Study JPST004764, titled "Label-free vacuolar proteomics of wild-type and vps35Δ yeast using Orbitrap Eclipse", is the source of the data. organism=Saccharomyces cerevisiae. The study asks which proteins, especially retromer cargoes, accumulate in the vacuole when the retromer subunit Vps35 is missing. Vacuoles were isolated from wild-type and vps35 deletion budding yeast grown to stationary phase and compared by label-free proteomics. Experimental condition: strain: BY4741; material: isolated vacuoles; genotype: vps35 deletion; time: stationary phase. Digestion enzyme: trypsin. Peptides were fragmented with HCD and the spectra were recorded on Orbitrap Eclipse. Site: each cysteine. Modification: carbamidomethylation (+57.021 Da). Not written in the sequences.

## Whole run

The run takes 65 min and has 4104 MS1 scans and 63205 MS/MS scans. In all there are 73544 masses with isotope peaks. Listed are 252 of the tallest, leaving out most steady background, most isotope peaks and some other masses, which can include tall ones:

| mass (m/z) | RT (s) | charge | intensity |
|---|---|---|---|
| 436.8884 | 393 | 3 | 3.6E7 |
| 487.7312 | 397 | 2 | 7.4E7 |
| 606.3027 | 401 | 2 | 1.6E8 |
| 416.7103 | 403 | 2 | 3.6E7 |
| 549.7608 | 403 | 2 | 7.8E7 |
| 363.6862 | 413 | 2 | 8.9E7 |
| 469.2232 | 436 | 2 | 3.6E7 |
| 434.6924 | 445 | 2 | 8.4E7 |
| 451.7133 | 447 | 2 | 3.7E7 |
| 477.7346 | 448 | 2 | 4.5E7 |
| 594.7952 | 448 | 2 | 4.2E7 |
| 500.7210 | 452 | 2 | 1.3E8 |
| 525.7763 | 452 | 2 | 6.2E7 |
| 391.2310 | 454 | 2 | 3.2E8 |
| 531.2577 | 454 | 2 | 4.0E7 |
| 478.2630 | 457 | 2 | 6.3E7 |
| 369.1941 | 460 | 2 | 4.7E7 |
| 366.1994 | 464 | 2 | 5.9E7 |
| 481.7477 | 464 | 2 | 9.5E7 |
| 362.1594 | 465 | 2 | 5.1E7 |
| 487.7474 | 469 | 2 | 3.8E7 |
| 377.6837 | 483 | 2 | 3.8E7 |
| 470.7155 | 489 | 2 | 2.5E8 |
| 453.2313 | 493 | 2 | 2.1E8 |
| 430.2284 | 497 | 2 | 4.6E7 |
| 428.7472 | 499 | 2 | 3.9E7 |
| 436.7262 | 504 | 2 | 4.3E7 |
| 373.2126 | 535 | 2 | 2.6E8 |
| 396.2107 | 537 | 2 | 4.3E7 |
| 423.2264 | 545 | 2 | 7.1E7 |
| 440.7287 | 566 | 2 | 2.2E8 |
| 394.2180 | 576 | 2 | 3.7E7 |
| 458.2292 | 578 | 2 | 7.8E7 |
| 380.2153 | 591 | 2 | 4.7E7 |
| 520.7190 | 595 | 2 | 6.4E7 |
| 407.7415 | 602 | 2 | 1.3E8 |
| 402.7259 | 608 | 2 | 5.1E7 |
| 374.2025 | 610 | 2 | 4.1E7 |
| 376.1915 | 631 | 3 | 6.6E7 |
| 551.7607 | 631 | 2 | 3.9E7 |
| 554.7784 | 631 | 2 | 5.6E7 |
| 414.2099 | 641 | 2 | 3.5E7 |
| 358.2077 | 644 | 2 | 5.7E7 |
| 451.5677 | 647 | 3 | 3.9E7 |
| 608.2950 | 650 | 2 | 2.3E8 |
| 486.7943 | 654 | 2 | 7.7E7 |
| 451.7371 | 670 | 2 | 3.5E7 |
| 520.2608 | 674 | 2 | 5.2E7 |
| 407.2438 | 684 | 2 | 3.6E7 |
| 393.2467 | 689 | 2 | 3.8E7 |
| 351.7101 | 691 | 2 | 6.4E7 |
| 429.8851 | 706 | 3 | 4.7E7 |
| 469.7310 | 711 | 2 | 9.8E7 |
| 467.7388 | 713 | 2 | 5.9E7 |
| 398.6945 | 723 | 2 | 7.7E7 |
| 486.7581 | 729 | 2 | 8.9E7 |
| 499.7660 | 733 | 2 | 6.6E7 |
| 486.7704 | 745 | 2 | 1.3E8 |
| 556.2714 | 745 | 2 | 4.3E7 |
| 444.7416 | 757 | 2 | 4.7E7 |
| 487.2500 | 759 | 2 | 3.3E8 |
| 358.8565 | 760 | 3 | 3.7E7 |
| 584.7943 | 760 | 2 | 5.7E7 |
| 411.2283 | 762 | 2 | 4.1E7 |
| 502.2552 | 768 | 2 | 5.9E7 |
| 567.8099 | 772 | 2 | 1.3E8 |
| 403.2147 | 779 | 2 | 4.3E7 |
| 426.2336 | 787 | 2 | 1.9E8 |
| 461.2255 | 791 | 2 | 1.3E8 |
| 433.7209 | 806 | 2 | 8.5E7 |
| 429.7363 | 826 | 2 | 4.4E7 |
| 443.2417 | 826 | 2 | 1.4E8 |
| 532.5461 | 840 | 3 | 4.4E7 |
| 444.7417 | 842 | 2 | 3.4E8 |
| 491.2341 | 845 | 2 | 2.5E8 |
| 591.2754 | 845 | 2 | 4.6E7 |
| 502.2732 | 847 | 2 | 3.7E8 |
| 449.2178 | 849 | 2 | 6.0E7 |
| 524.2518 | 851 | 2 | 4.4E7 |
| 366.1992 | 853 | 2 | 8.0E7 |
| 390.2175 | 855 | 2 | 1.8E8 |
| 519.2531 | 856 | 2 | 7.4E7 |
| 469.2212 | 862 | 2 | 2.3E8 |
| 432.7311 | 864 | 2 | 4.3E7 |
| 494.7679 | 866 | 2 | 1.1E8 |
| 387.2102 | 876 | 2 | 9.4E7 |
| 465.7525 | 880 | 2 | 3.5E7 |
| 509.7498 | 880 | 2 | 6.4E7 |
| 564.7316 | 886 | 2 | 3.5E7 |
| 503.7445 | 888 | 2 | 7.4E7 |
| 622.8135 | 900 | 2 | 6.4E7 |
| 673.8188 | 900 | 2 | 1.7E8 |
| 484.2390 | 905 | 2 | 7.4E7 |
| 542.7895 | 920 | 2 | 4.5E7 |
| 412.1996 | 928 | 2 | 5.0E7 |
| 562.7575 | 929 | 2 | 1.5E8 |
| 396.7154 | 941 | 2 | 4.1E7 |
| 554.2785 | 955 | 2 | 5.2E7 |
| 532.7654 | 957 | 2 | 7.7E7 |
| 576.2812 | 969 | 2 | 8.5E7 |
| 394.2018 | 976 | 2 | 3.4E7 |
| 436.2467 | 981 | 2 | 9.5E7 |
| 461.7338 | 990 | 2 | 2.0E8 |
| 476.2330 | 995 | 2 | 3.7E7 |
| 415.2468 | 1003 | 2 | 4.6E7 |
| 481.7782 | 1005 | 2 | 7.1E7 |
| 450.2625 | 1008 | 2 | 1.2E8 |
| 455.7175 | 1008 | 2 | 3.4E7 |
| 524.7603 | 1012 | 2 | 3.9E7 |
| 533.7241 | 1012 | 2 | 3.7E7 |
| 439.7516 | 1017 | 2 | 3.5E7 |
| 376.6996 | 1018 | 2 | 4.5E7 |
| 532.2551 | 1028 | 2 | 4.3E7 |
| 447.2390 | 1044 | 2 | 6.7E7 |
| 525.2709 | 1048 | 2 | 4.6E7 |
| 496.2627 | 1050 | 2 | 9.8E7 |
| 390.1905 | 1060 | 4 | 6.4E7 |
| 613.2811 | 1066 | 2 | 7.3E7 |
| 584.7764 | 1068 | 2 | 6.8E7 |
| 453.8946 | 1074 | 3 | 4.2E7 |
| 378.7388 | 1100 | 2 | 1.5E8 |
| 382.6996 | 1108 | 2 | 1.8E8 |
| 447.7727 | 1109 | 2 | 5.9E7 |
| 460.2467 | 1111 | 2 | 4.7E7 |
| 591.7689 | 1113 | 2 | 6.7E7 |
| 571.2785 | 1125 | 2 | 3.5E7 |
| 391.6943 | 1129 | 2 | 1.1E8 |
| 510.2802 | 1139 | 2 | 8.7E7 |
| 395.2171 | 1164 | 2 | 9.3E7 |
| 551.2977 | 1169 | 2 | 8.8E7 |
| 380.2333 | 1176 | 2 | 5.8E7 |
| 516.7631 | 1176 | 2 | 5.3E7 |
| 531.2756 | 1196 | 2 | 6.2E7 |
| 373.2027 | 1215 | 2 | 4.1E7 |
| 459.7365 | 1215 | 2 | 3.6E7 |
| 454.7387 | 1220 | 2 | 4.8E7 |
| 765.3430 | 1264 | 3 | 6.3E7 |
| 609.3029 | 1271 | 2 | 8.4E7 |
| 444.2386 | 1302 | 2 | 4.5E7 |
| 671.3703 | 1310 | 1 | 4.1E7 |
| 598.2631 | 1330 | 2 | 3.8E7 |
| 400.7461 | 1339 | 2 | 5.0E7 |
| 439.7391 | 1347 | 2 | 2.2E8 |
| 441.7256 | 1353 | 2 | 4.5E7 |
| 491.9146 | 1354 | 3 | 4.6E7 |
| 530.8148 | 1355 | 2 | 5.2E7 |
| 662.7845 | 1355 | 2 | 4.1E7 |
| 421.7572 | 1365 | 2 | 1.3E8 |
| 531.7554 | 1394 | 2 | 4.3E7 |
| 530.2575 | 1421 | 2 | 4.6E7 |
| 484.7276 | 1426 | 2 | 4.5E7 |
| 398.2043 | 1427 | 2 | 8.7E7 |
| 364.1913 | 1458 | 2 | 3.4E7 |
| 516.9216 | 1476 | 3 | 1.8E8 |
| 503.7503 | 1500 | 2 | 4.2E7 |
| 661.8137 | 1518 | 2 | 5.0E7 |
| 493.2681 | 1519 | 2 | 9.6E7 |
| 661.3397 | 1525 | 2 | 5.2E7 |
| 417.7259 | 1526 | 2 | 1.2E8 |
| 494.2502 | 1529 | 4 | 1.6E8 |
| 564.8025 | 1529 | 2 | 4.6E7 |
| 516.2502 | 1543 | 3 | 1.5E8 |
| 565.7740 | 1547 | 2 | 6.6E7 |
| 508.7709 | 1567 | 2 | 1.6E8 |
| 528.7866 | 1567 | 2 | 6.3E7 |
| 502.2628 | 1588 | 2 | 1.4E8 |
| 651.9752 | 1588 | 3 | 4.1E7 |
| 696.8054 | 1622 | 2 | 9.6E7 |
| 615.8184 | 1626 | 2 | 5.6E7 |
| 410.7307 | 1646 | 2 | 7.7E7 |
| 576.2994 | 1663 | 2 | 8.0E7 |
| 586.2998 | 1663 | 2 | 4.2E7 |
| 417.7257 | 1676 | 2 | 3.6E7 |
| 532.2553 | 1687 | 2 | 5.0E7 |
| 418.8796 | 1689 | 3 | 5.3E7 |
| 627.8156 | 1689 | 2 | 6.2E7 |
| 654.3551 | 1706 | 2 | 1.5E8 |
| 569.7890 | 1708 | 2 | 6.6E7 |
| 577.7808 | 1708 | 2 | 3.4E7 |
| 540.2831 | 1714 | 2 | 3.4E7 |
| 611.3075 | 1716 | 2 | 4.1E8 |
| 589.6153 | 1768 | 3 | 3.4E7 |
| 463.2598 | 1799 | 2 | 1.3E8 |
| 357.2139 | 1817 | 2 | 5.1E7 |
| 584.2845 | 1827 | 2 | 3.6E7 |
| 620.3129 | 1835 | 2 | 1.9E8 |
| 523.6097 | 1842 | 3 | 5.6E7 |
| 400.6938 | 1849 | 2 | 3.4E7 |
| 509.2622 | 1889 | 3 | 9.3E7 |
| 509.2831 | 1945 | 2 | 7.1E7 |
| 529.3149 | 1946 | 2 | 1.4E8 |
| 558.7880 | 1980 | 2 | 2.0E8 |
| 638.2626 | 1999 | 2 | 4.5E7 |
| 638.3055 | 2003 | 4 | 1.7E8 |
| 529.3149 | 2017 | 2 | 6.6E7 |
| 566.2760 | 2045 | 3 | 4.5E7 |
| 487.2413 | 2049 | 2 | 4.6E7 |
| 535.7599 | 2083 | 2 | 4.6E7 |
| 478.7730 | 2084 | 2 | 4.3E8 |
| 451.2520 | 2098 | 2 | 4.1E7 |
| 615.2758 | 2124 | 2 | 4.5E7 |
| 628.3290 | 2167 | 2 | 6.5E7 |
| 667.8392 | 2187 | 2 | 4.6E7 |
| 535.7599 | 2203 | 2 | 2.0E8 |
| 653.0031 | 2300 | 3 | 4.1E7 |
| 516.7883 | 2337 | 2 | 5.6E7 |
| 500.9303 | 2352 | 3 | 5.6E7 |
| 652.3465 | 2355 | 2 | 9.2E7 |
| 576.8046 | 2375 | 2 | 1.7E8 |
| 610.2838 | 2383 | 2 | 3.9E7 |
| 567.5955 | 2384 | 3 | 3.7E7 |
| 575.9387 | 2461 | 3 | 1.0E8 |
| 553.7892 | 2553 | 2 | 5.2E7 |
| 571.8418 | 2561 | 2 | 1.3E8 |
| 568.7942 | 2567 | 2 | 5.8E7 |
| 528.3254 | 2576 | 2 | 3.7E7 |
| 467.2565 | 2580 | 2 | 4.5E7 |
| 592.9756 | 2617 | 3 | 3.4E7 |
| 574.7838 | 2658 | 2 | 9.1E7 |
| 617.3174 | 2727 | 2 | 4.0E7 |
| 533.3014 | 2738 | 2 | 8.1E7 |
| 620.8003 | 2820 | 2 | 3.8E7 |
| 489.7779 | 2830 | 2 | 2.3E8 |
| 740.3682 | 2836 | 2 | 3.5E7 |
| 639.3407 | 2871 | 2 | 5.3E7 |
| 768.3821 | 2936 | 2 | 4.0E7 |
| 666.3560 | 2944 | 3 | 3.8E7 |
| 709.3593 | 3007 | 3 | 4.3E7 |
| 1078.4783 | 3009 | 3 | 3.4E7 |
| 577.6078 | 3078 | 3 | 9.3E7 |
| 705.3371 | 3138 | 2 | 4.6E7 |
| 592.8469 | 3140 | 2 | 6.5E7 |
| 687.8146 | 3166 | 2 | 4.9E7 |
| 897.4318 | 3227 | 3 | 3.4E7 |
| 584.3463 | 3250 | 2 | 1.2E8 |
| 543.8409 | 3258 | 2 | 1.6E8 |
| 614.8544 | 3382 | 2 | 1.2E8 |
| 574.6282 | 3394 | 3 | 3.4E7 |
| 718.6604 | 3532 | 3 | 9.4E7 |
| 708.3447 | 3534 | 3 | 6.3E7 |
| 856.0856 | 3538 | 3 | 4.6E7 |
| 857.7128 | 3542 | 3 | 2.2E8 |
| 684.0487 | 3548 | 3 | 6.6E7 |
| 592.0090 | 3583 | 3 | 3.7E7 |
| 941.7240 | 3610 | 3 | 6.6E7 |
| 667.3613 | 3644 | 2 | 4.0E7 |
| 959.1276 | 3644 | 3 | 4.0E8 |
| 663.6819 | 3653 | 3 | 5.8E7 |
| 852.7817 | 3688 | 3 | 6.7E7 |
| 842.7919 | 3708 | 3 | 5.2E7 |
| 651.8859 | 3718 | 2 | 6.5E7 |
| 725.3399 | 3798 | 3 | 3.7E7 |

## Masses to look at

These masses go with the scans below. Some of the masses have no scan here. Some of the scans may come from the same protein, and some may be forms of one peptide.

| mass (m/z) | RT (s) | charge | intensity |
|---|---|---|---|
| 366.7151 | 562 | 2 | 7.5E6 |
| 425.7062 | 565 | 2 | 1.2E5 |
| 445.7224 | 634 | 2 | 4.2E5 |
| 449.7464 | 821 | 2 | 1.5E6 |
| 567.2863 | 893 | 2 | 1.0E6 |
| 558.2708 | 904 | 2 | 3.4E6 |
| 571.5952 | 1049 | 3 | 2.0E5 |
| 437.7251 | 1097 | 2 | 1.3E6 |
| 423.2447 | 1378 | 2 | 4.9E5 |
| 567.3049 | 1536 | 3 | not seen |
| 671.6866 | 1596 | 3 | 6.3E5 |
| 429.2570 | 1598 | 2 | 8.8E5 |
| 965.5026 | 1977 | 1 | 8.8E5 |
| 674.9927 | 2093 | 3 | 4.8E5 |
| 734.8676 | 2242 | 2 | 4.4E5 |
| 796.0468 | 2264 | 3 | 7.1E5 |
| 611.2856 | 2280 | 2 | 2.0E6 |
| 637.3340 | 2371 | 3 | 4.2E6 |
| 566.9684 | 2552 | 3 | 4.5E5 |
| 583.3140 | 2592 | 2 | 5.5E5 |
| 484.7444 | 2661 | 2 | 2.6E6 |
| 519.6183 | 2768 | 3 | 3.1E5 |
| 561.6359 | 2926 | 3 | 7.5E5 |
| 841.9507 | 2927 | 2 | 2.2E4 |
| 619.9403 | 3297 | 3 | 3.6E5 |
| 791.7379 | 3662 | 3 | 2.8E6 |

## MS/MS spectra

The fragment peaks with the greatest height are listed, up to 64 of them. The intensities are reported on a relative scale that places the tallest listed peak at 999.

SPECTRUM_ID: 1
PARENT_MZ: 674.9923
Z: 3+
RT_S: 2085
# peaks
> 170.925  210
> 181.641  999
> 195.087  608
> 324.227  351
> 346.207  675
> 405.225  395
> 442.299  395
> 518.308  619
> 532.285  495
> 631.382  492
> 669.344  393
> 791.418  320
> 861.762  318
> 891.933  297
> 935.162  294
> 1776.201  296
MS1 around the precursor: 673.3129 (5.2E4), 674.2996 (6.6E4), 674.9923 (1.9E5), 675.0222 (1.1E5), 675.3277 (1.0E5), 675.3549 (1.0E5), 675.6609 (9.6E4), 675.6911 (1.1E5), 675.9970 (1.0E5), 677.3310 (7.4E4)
Assignment: GHPIIICNENDEVWAQK
Chance of being right: 0.90
Could also be: none
Protein: Glutamine--fructose-6-phosphate aminotransferase [isomerizing] (GFA1, P14742)
Fragment assignments: [(346.207, "y3"), (532.285, "y4"), (195.087, "b2"), (405.225, "b4"), (518.308, "b5"), (631.382, "b6"), (791.418, "b7"), (324.227, "int. PII")]

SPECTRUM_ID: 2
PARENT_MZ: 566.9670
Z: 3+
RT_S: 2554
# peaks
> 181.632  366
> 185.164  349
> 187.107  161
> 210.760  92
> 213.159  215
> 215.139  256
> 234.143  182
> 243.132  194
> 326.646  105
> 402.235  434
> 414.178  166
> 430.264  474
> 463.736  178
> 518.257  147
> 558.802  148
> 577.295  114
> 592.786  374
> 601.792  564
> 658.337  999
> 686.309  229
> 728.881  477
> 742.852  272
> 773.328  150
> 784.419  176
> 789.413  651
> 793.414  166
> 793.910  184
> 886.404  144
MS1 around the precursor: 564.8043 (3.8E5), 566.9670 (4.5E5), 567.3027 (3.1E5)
Assignment: LEAMLAHAM(ox)LSIPASK
Chance of being right: 0.70
Could also be: LEAM(ox)LAHAMLSIPASK (prob. 0.20)
These differ only in where the modification sits.
Protein: Chorismate synthase ARO2 (ARO2, P28777)
Fragment assignments for the leading candidate: [(234.143, "y2"), (402.235, "y4"), (728.881, "y14++"), (793.414, "y15++"), (243.132, "b2"), (592.786, "b11++"), (215.139, "a2"), (793.910, "y15++ 13C")]

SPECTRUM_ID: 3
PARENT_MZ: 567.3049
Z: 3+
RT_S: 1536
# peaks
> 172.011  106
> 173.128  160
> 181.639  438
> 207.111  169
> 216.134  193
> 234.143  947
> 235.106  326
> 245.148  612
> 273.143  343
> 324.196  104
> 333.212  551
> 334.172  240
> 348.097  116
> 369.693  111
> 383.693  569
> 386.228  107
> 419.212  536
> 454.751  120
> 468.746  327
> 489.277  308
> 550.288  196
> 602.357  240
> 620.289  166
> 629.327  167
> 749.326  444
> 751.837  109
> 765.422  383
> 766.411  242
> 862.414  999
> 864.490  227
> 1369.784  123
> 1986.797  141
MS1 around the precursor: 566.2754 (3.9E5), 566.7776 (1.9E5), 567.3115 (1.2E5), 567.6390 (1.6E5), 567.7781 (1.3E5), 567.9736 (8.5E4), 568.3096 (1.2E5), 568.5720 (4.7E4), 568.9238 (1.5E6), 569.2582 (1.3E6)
Assignment: no peptide assigned

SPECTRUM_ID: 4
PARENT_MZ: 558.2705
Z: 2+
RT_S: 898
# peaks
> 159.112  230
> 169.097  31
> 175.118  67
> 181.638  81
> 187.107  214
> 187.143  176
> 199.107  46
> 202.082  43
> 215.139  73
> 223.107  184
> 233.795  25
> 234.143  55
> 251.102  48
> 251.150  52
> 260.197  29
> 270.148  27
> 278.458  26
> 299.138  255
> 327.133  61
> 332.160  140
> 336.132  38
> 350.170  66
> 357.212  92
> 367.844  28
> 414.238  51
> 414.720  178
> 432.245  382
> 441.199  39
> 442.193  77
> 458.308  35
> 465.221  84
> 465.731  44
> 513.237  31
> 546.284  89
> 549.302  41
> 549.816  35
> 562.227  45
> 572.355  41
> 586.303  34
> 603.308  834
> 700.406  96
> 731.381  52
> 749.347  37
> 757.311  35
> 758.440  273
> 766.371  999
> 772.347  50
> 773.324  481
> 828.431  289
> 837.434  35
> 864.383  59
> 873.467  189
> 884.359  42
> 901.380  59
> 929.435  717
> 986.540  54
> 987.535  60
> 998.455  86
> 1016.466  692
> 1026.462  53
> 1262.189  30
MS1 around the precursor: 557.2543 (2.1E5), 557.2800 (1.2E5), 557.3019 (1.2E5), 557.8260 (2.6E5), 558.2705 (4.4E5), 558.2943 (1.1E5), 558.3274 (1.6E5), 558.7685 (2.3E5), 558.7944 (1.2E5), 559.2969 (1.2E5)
Assignment: VSYYGNPTSK
Chance of being right: 0.99
Could also be: none
Protein: Regulator of Ty1 transposition protein 102 (RTT102, P53330)
Fragment assignments: [(234.143, "y2"), (432.245, "y4"), (546.284, "y5"), (603.308, "y6"), (766.371, "y7"), (929.435, "y8"), (465.221, "y8++"), (1016.466, "y9"), (187.107, "b2"), (350.170, "b3"), (513.237, "b4"), (414.238, "y4-H2O"), (749.347, "y7-NH3"), (998.455, "y9-H2O"), (169.097, "b2-H2O"), (332.160, "b3-H2O"), (864.383, "b8-H2O"), (159.112, "a2"), (199.107, "int. PT"), (223.107, "int. SY-CO"), (251.102, "int. SY"), (299.138, "int. YY-CO"), (327.133, "int. YY")]

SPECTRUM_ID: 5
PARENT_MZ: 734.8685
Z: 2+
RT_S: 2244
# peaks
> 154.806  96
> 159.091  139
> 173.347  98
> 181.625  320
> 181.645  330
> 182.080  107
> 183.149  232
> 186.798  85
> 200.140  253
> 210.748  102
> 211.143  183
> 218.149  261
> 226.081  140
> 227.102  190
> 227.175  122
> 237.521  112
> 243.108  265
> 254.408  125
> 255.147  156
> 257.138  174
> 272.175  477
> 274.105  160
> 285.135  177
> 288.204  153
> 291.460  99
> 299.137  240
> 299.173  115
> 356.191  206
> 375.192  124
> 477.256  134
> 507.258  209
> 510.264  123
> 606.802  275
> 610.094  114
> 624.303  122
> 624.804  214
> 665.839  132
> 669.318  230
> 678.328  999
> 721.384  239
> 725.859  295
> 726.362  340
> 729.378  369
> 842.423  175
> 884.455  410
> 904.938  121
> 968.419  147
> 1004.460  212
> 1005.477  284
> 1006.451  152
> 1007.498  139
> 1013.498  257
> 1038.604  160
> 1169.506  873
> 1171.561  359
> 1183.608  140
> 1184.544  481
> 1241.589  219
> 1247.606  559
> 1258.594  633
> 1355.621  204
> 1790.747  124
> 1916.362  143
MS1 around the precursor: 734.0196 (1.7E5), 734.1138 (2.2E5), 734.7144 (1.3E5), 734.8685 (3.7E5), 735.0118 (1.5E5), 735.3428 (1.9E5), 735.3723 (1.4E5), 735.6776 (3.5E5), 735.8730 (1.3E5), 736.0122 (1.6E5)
Assignment: LPSGTEYTLTGMAK
Chance of being right: 0.99
Could also be: none
Protein: Arginine biosynthesis bifunctional protein ArgJ, mitochondrial (ARG7, Q04728)
Fragment assignments: [(218.149, "y2"), (507.258, "y5"), (721.384, "y7"), (884.455, "y8"), (1013.498, "y9"), (1171.561, "y11"), (1258.594, "y12"), (678.328, "y13++"), (211.143, "b2"), (200.140, "y2-H2O"), (669.318, "y13-H2O++"), (183.149, "a2"), (725.859, "precursor-H2O++"), (726.362, "precursor-NH3++")]

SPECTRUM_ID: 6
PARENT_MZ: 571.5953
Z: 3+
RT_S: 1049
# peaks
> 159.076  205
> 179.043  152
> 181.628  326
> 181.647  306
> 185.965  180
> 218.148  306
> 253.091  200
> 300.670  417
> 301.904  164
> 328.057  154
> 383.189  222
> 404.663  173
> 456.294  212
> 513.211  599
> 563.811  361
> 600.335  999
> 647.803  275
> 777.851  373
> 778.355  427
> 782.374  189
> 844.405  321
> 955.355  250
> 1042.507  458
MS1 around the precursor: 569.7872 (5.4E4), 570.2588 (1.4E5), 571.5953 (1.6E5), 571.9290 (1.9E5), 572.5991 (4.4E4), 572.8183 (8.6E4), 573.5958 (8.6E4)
Assignment: SAPYHDPTDEPVADAK
Chance of being right: 0.90
Could also be: none
Protein: Mitogen-activated protein kinase HOG1 (HOG1, P32485)
Fragment assignments: [(218.148, "y2"), (600.335, "y6"), (300.670, "y6++"), (844.405, "y8"), (1042.507, "y10"), (647.803, "y12++"), (777.851, "y14++"), (159.076, "b2"), (253.091, "int. HD"), (513.211, "int. PYHD"), (778.355, "y14++ 13C")]

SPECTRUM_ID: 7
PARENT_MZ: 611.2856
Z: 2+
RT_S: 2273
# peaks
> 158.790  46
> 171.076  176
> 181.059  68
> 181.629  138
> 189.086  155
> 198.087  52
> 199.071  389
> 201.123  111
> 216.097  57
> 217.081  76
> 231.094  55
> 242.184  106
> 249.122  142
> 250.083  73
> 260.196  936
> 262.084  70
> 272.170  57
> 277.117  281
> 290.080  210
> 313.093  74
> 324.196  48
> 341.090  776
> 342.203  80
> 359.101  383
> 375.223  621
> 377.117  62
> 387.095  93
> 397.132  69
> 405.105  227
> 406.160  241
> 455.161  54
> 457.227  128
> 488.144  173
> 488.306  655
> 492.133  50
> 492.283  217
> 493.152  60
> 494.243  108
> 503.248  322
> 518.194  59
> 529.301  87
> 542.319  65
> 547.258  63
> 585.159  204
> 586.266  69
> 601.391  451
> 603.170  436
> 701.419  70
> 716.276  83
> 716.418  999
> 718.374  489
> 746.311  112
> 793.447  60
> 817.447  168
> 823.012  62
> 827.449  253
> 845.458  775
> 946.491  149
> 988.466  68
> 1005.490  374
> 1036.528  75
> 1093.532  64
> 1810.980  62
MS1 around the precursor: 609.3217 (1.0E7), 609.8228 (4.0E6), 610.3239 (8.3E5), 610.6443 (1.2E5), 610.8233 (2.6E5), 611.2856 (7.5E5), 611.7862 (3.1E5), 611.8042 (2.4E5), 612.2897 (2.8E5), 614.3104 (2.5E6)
Assignment: ESCEDILDLK
Chance of being right: 0.99
Could also be: none
Protein: Regulator of Ty1 transposition protein 102 (RTT102, P53330)
Fragment assignments: [(260.196, "y2"), (375.223, "y3"), (488.306, "y4"), (601.391, "y5"), (716.418, "y6"), (845.458, "y7"), (1005.490, "y8"), (503.248, "y8++"), (217.081, "b2"), (242.184, "y2-H2O"), (827.449, "y7-H2O"), (988.466, "y8-NH3"), (494.243, "y8-H2O++"), (199.071, "b2-H2O"), (359.101, "b3-H2O"), (488.144, "b4-H2O"), (603.170, "b5-H2O"), (189.086, "a2"), (262.084, "int. CE-CO"), (290.080, "int. CE"), (342.203, "int. DIL"), (387.095, "int. CED-H2O"), (405.105, "int. CED"), (457.227, "int. DILD"), (518.194, "int. CEDI")]
Likely also present: FEEVPEPFTK, charge 2, m/z 611.80; its peaks: b2 277.117, b3 406.160, y4 492.283, y6 718.374, y7 817.447, y8 946.491

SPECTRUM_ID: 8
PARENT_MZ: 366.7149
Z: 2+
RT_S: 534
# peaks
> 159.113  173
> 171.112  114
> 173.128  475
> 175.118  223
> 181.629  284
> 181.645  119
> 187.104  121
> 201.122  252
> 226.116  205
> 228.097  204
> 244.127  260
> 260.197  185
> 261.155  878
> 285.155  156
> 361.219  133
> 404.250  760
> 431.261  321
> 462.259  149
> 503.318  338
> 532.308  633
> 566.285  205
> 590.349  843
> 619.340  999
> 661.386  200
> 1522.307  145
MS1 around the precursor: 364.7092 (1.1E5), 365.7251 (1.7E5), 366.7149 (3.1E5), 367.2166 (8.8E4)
Assignment: ISTGINK
Chance of being right: 0.95
Could also be: none
Protein: Arginine biosynthesis bifunctional protein ArgJ, mitochondrial (ARG7, Q04728)
Fragment assignments: [(261.155, "y2"), (431.261, "y4"), (532.308, "y5"), (619.340, "y6"), (201.122, "b2"), (244.127, "y2-NH3"), (173.128, "a2"), (171.112, "int. GI"), (285.155, "int. GIN")]

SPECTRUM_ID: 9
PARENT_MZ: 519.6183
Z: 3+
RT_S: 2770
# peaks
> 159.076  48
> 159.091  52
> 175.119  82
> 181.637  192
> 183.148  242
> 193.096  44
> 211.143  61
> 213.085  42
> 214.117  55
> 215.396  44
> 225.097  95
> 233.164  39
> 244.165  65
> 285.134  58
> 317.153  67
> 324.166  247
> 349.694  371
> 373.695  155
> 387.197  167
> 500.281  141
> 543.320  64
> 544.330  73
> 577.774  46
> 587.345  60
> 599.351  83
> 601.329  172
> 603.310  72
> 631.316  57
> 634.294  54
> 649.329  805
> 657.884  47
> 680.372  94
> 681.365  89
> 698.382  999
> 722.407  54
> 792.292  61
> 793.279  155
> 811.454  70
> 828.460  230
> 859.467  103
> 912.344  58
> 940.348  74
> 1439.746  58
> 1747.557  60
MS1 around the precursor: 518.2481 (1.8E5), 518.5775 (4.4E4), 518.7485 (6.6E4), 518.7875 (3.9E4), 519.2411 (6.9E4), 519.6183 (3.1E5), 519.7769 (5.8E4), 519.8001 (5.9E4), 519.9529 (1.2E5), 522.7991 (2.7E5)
Assignment: SHVPDLPLPTLPDR
Chance of being right: 0.99
Could also be: none
Protein: GTPase-activating protein BEM3 (BEM3, P32873)
Fragment assignments: [(175.119, "y1"), (387.197, "y3"), (500.281, "y4"), (601.329, "y5"), (698.382, "y6"), (349.694, "y6++"), (225.097, "b2"), (324.166, "b3"), (649.329, "b6"), (373.695, "b7++"), (859.467, "b8"), (680.372, "y6-H2O"), (631.316, "b6-H2O"), (183.148, "int. LP-CO"), (211.143, "int. LP"), (213.085, "int. PD")]

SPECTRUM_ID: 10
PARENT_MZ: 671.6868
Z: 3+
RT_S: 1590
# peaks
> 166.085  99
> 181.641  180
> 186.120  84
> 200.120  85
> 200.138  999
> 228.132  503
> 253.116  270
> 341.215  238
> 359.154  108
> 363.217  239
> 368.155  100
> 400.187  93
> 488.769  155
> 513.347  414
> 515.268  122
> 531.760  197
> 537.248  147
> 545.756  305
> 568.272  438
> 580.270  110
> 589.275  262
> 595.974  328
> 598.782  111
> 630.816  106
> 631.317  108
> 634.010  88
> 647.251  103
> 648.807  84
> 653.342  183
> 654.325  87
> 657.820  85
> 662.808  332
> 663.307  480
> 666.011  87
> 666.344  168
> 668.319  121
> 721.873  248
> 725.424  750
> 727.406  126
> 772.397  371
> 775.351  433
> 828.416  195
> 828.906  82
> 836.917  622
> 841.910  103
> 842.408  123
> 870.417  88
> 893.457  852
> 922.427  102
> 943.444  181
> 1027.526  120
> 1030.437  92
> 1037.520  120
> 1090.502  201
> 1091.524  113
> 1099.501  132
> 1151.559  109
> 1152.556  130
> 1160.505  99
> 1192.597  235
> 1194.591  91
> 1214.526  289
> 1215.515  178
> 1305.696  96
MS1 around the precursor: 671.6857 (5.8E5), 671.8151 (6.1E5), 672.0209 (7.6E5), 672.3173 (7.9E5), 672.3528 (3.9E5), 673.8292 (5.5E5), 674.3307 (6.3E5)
Assignment: NLIETHITDNHPDLRPK
Chance of being right: 0.99
Could also be: none
Protein: Transcriptional regulatory protein SAP30 (SAP30, P38429)
Fragment assignments: [(513.347, "y4"), (725.424, "y6"), (363.217, "y6++"), (488.769, "y8++"), (1192.597, "y10"), (653.342, "y11++"), (721.873, "y12++"), (772.397, "y13++"), (836.917, "y14++"), (893.457, "y15++"), (595.974, "y15+++"), (228.132, "b2"), (341.215, "b3"), (1037.520, "b9"), (1151.559, "b10"), (200.138, "a2"), (666.011, "precursor-NH3+++"), (368.155, "int. ETH"), (666.344, "precursor-NH3+++ 13C"), (1152.556, "b10 13C")]

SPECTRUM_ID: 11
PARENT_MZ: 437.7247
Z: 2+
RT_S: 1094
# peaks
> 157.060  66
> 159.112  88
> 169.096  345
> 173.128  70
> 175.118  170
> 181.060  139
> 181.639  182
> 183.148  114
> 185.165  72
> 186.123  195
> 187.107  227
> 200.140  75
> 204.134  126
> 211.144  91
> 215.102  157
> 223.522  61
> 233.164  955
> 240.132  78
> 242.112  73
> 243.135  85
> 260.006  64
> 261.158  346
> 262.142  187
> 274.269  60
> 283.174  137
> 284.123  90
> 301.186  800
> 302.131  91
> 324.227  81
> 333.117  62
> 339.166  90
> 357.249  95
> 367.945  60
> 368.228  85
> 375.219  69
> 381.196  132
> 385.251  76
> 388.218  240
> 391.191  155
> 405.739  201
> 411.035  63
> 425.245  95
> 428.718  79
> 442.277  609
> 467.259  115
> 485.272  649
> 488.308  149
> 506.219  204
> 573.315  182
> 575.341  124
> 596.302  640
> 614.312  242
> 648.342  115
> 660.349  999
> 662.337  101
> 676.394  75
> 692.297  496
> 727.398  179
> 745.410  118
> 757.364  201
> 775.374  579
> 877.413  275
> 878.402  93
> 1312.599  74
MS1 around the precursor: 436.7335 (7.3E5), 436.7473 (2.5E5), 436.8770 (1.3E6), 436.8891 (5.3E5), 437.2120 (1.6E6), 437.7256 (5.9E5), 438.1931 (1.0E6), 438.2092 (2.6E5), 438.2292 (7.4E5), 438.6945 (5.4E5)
Assignment: VDSMGPIR
Chance of being right: 0.99
Could also be: none
Protein: Chorismate synthase ARO2 (ARO2, P28777)
Fragment assignments: [(175.118, "y1"), (385.251, "y3"), (442.277, "y4"), (573.315, "y5"), (660.349, "y6"), (775.374, "y7"), (215.102, "b2"), (302.131, "b3"), (368.228, "y3-NH3"), (425.245, "y4-NH3"), (757.364, "y7-H2O"), (284.123, "b3-H2O"), (187.107, "a2"), (428.718, "precursor-H2O++")]

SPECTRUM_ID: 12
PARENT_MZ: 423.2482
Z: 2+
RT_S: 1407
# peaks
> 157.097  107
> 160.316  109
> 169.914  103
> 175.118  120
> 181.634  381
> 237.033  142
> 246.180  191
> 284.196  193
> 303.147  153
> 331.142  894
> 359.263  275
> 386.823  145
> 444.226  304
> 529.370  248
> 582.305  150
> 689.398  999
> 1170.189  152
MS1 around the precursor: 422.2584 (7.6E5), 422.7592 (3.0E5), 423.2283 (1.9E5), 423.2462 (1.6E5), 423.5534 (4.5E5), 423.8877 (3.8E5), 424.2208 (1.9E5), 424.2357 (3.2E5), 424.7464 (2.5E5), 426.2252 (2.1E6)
Assignment: GVCGIIVK
Chance of being right: 0.98
Could also be: none
Protein: DNA-directed RNA polymerase III subunit RPC2 (RET1, P22276)
Fragment assignments: [(246.180, "y2"), (359.263, "y3"), (529.370, "y5"), (689.398, "y6"), (157.097, "b2"), (582.305, "b6-H2O"), (284.196, "int. GII"), (331.142, "int. CGI"), (444.226, "int. CGII")]

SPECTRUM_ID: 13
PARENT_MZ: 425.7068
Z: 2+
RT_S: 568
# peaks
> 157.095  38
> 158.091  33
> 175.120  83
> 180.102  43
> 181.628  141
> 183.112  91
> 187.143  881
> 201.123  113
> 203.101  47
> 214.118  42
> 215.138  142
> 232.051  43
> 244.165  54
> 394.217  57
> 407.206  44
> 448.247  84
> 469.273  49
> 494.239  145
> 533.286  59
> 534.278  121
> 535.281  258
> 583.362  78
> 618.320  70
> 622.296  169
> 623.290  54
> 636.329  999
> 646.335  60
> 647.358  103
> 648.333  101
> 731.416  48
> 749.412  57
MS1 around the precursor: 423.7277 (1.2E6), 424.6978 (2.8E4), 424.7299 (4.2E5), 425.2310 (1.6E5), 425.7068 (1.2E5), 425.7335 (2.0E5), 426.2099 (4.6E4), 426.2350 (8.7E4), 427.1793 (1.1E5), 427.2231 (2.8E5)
Assignment: EVGASMTR
Chance of being right: 0.85
Could also be: none
Protein: Glutamine--fructose-6-phosphate aminotransferase [isomerizing] (GFA1, P14742)
Fragment assignments: [(175.120, "y1"), (407.206, "y3"), (494.239, "y4"), (622.296, "y6"), (158.091, "y1-NH3"), (201.123, "a2")]

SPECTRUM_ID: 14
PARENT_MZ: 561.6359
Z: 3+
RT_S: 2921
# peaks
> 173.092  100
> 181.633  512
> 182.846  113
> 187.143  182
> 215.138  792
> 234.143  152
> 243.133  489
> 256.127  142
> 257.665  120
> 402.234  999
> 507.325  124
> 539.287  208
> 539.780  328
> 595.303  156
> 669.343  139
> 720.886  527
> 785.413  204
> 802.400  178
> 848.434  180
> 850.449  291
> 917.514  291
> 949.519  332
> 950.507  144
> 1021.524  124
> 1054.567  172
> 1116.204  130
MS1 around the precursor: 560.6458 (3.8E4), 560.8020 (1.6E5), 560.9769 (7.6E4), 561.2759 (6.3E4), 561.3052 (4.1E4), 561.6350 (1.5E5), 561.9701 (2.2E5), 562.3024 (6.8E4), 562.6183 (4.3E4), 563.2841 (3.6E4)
Assignment: LEAMLAHAMLSIPASK
Chance of being right: 0.90
Could also be: none
Protein: Chorismate synthase ARO2 (ARO2, P28777)
Fragment assignments: [(234.143, "y2"), (402.234, "y4"), (917.514, "y9"), (1054.567, "y10"), (720.886, "y14++"), (785.413, "y15++"), (243.133, "b2"), (215.138, "a2"), (256.127, "int. PAS")]

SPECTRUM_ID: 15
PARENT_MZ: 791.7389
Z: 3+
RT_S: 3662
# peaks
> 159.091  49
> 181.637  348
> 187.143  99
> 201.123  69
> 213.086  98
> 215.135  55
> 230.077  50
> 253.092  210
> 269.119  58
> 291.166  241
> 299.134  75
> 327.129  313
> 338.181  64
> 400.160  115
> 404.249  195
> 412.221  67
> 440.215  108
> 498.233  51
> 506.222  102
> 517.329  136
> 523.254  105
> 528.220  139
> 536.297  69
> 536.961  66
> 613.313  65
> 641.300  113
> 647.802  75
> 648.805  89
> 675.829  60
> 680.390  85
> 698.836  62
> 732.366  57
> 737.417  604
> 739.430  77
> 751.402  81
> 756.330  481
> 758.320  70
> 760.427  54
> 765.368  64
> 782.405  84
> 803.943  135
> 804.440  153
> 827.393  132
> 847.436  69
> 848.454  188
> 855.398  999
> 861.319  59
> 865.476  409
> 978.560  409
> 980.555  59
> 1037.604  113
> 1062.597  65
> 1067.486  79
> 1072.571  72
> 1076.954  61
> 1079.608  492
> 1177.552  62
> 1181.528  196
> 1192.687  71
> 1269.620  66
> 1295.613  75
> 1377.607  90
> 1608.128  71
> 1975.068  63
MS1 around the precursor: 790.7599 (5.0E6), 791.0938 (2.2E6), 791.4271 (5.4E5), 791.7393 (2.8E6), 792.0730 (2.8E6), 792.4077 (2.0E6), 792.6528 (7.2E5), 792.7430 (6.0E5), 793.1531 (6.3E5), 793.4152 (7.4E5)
Assignment: DHFQLDVPDNLTLQGYLLGSK
Chance of being right: 0.99
Could also be: none
Protein: Transcriptional regulatory protein SAP30 (SAP30, P38429)
Fragment assignments: [(291.166, "y3"), (404.249, "y4"), (517.329, "y5"), (680.390, "y6"), (737.417, "y7"), (865.476, "y8"), (978.560, "y9"), (1079.608, "y10"), (1192.687, "y11"), (253.092, "b2"), (400.160, "b3"), (528.220, "b4"), (641.300, "b5"), (756.330, "b6"), (855.398, "b7"), (1067.486, "b9"), (1181.528, "b10"), (647.802, "b11++"), (848.454, "y8-NH3"), (751.402, "y14-NH3++"), (213.086, "int. PD"), (230.077, "int. DN"), (327.129, "int. PDN"), (440.215, "int. PDNL")]

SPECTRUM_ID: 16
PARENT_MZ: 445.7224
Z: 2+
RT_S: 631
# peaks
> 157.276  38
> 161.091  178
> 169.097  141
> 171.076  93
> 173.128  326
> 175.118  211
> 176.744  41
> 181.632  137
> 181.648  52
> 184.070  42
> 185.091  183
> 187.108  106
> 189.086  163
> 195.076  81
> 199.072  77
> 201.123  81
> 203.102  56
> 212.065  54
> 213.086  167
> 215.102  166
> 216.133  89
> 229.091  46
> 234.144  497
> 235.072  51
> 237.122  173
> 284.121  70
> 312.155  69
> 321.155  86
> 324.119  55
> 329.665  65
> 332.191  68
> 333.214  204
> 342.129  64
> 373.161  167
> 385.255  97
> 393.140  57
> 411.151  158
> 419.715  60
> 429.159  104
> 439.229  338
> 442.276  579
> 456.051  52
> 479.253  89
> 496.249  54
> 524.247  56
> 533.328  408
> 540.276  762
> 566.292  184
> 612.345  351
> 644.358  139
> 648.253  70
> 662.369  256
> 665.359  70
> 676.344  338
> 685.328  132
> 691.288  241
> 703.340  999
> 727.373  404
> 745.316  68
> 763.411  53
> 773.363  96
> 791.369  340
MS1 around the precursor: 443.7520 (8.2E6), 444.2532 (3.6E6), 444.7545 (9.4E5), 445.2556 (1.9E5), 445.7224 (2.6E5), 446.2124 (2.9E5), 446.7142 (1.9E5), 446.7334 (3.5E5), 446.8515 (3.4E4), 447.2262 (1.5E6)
Compared with scan 11, this peptide measures about 16.00 Da heavier. Shared peaks include scan 11's b2, y1, y3 and y4. Moved by the same mass: scan 11's y6 to 676.344, y7 to 791.369.
Assignment: VDSM(ox)GPIR
Chance of being right: 0.99
Could also be: none
Protein: Chorismate synthase ARO2 (ARO2, P28777)
Fragment assignments: [(175.118, "y1"), (385.255, "y3"), (442.276, "y4"), (676.344, "y6"), (791.369, "y7"), (215.102, "b2"), (612.345, "y6-CH4SO"), (727.373, "y7-CH4SO"), (773.363, "y7-H2O"), (284.121, "b3-H2O"), (187.108, "a2")]

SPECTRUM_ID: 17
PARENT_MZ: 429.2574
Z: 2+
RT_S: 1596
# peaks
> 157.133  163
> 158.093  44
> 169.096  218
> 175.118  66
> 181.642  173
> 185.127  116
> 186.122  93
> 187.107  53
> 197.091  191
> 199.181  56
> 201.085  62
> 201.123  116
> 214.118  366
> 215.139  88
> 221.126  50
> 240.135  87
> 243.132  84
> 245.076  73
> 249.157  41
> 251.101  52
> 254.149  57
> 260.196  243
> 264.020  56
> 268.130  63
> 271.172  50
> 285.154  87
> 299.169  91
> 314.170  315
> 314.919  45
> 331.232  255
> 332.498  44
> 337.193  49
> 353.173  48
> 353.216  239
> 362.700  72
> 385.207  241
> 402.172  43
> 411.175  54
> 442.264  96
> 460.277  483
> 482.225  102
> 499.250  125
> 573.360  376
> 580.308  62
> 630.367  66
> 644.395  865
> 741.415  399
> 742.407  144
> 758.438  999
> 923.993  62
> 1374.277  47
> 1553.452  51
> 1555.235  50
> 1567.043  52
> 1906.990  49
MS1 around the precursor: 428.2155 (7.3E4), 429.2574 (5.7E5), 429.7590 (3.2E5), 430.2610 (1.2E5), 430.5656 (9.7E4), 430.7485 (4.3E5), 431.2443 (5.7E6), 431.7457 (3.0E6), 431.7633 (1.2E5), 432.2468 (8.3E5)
Assignment: VNALEALK
Chance of being right: 0.99
Could also be: none
Protein: Ribosomal RNA-processing protein 1 (RRP1, P35178)
Fragment assignments: [(260.196, "y2"), (331.232, "y3"), (460.277, "y4"), (573.360, "y5"), (644.395, "y6"), (758.438, "y7"), (214.118, "b2"), (285.154, "b3"), (442.264, "y4-H2O"), (741.415, "y7-NH3"), (197.091, "b2-NH3"), (268.130, "b3-NH3"), (580.308, "b6-H2O"), (186.122, "a2"), (157.133, "int. AL-CO"), (185.127, "int. AL"), (201.085, "int. EA"), (215.139, "int. LE-CO"), (243.132, "int. LE"), (299.169, "int. NAL"), (314.170, "int. ALE"), (385.207, "int. ALEA")]

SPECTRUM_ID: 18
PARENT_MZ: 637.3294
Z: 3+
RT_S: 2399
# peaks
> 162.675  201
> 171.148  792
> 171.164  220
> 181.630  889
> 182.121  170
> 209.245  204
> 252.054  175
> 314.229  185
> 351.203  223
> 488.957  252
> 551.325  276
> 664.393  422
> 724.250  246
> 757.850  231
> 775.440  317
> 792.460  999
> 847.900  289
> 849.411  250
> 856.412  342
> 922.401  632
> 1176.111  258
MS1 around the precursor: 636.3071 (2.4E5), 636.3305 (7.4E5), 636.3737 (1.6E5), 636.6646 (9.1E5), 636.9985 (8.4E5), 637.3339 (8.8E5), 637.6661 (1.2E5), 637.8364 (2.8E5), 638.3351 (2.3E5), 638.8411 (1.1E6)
Assignment: VVDENHNNPVQISLGFK
Chance of being right: 0.90
Could also be: none
Protein: GTPase-activating protein BEM3 (BEM3, P32873)
Fragment assignments: [(351.203, "y3"), (551.325, "y5"), (664.393, "y6"), (792.460, "y7"), (856.412, "y15++"), (922.401, "b8"), (775.440, "y7-NH3"), (847.900, "y15-NH3++"), (171.148, "a2")]

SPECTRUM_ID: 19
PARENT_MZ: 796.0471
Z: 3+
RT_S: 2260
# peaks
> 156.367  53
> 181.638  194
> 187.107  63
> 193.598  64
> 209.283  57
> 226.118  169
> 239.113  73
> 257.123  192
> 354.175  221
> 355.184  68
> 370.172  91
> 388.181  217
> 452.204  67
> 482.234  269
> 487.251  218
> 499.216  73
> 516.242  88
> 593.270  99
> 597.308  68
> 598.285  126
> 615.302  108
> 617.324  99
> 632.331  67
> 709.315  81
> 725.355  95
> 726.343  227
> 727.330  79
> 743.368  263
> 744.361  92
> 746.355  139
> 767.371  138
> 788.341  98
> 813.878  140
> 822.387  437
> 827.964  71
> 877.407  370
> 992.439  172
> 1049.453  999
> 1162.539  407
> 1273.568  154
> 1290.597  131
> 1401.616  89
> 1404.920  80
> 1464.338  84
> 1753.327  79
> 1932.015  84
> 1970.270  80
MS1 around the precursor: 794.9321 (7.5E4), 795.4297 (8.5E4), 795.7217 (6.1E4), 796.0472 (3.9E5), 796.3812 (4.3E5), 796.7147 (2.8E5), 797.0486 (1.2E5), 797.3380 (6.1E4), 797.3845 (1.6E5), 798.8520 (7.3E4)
Assignment: VSSNVQQPQQQLGDMENNLEK
Chance of being right: 0.99
Could also be: none
Protein: Regulator of Ty1 transposition protein 102 (RTT102, P53330)
Fragment assignments: [(617.324, "y5"), (877.407, "y7"), (992.439, "y8"), (1049.453, "y9"), (1162.539, "y10"), (1290.597, "y11"), (822.387, "y14++"), (187.107, "b2"), (388.181, "b4"), (487.251, "b5"), (615.302, "b6"), (743.368, "b7"), (1273.568, "y11-NH3"), (813.878, "y14-NH3++"), (370.172, "b4-H2O"), (598.285, "b6-NH3"), (725.355, "b7-H2O"), (726.343, "b7-NH3"), (226.118, "int. QP"), (257.123, "int. QQ"), (354.175, "int. QQP"), (482.234, "int. QQPQ")]

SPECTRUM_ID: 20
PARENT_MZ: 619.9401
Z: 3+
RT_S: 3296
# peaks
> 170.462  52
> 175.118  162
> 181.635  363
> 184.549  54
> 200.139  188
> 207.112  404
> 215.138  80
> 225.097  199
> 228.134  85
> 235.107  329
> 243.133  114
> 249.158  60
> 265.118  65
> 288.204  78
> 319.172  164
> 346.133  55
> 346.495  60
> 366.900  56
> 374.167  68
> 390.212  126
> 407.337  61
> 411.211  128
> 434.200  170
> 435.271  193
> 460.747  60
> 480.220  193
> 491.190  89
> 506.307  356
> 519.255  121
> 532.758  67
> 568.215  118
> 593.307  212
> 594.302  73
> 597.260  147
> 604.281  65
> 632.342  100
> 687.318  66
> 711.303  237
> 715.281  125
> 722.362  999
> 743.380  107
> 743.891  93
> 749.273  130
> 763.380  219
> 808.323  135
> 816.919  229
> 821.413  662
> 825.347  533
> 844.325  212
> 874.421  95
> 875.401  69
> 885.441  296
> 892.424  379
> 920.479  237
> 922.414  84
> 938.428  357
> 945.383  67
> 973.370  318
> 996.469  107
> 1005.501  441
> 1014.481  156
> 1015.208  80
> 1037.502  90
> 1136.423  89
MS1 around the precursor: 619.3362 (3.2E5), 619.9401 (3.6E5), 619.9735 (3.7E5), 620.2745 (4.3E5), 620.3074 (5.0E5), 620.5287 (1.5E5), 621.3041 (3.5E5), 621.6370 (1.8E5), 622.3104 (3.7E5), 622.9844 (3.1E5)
Assignment: SHPMDFEEYTDAFLR
Chance of being right: 0.99
Could also be: none
Protein: Transcriptional regulatory protein SAP30 (SAP30, P38429)
Fragment assignments: [(175.118, "y1"), (288.204, "y2"), (435.271, "y3"), (506.307, "y4"), (885.441, "y7"), (1014.481, "y8"), (225.097, "b2"), (568.215, "b5"), (715.281, "b6"), (844.325, "b7"), (973.370, "b8"), (1136.423, "b9"), (996.469, "y8-H2O"), (491.190, "int. PMDF"), (749.273, "int. PMDFEE")]
Likely also present: HNDIIEVVLNNYDSGR, charge 3, m/z 619.97; its peaks: y3 319.172, y4 434.200, b4 480.220, y5 597.260, y6 711.303, b7 821.413, y7 825.347, b8 920.479, y8 938.428, y9 1037.502

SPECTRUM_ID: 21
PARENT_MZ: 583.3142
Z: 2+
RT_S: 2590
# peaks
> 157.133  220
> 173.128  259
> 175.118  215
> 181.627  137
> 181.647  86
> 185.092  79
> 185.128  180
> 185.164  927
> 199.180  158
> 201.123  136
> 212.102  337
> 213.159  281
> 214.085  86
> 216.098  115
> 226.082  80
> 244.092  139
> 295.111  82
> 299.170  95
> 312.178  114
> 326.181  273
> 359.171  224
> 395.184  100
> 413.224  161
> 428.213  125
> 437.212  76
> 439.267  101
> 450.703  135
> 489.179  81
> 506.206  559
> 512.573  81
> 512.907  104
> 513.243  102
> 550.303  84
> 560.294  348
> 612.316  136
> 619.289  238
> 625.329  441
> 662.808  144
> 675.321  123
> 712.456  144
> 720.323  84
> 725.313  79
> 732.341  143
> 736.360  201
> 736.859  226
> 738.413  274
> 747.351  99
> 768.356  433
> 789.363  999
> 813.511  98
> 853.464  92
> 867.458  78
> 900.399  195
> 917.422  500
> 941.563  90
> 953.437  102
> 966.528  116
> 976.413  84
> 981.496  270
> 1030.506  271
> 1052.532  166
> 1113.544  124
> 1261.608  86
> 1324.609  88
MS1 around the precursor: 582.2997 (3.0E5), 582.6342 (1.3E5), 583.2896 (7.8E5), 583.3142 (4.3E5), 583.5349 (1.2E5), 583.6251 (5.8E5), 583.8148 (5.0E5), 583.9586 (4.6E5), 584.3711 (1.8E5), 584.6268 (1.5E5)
Assignment: LANELGELHGL
Chance of being right: 0.99
Could also be: none
Protein: Ribosomal RNA-processing protein 1 (RRP1, P35178)
Fragment assignments: [(326.181, "y3"), (439.267, "y4"), (625.329, "y6"), (738.413, "y7"), (867.458, "y8"), (981.496, "y9"), (1052.532, "y10"), (185.128, "b2"), (299.170, "b3"), (428.213, "b4"), (157.133, "a2")]

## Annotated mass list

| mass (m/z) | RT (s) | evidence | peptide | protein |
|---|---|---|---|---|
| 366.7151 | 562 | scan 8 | ISTGINK | ARG7 |
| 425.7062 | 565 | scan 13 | EVGASMTR | GFA1 |
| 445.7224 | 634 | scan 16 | VDSM(ox)GPIR | ARO2 |
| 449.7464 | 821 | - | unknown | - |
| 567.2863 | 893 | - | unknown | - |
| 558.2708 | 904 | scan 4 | VSYYGNPTSK | RTT102 |
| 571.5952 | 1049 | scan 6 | SAPYHDPTDEPVADAK | HOG1 |
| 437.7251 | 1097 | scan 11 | VDSMGPIR | ARO2 |
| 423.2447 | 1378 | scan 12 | GVCGIIVK | RET1 |
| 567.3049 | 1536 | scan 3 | unknown | - |
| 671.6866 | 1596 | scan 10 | NLIETHITDNHPDLRPK | SAP30 |
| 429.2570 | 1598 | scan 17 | VNALEALK | RRP1 |
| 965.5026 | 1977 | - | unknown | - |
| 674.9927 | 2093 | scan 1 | GHPIIICNENDEVWAQK | GFA1 |
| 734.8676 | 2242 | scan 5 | LPSGTEYTLTGMAK | ARG7 |
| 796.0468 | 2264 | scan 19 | VSSNVQQPQQQLGDMENNLEK | RTT102 |
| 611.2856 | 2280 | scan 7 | ESCEDILDLK | RTT102 |
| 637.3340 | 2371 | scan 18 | VVDENHNNPVQISLGFK | BEM3 |
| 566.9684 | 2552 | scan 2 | LEAMLAHAM(ox)LSIPASK (site uncertain) | ARO2 |
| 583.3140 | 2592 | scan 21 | LANELGELHGL | RRP1 |
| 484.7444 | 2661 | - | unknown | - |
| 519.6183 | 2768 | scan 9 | SHVPDLPLPTLPDR | BEM3 |
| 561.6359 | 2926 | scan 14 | LEAMLAHAMLSIPASK | ARO2 |
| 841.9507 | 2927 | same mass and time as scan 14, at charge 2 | LEAMLAHAMLSIPASK | ARO2 |
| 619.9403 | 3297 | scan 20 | SHPMDFEEYTDAFLR | SAP30 |
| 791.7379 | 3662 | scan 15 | DHFQLDVPDNLTLQGYLLGSK | SAP30 |

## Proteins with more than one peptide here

- Scans 1 and 13: 2 peptides of Glutamine--fructose-6-phosphate aminotransferase [isomerizing] (GFA1, P14742). These scans cover residues 328-335 and 646-662 of its 717 residues.
- Scans 2, 11, 14 and 16: 2 peptides of Chorismate synthase ARO2 (ARO2, P28777). These scans cover residues 184-191 and 238-253 of its 376 residues.
- Scans 4, 7 and 19: 3 peptides of Regulator of Ty1 transposition protein 102 (RTT102, P53330). These scans cover residues 13-22, 35-55 and 76-85 of its 157 residues.
- Scans 5 and 8: 2 peptides of Arginine biosynthesis bifunctional protein ArgJ, mitochondrial (ARG7, Q04728). These scans cover residues 148-154 and 191-204 of its 441 residues.
- Scans 9 and 18: 2 peptides of GTPase-activating protein BEM3 (BEM3, P32873). These scans cover residues 565-578 and 1025-1041 of its 1128 residues.
- Scans 10, 15 and 20: 3 peptides of Transcriptional regulatory protein SAP30 (SAP30, P38429). These scans cover residues 82-113 and 117-137 of its 201 residues.
- Scans 17 and 21: 2 peptides of Ribosomal RNA-processing protein 1 (RRP1, P35178). These scans cover residues 19-26 and 65-75 of its 278 residues.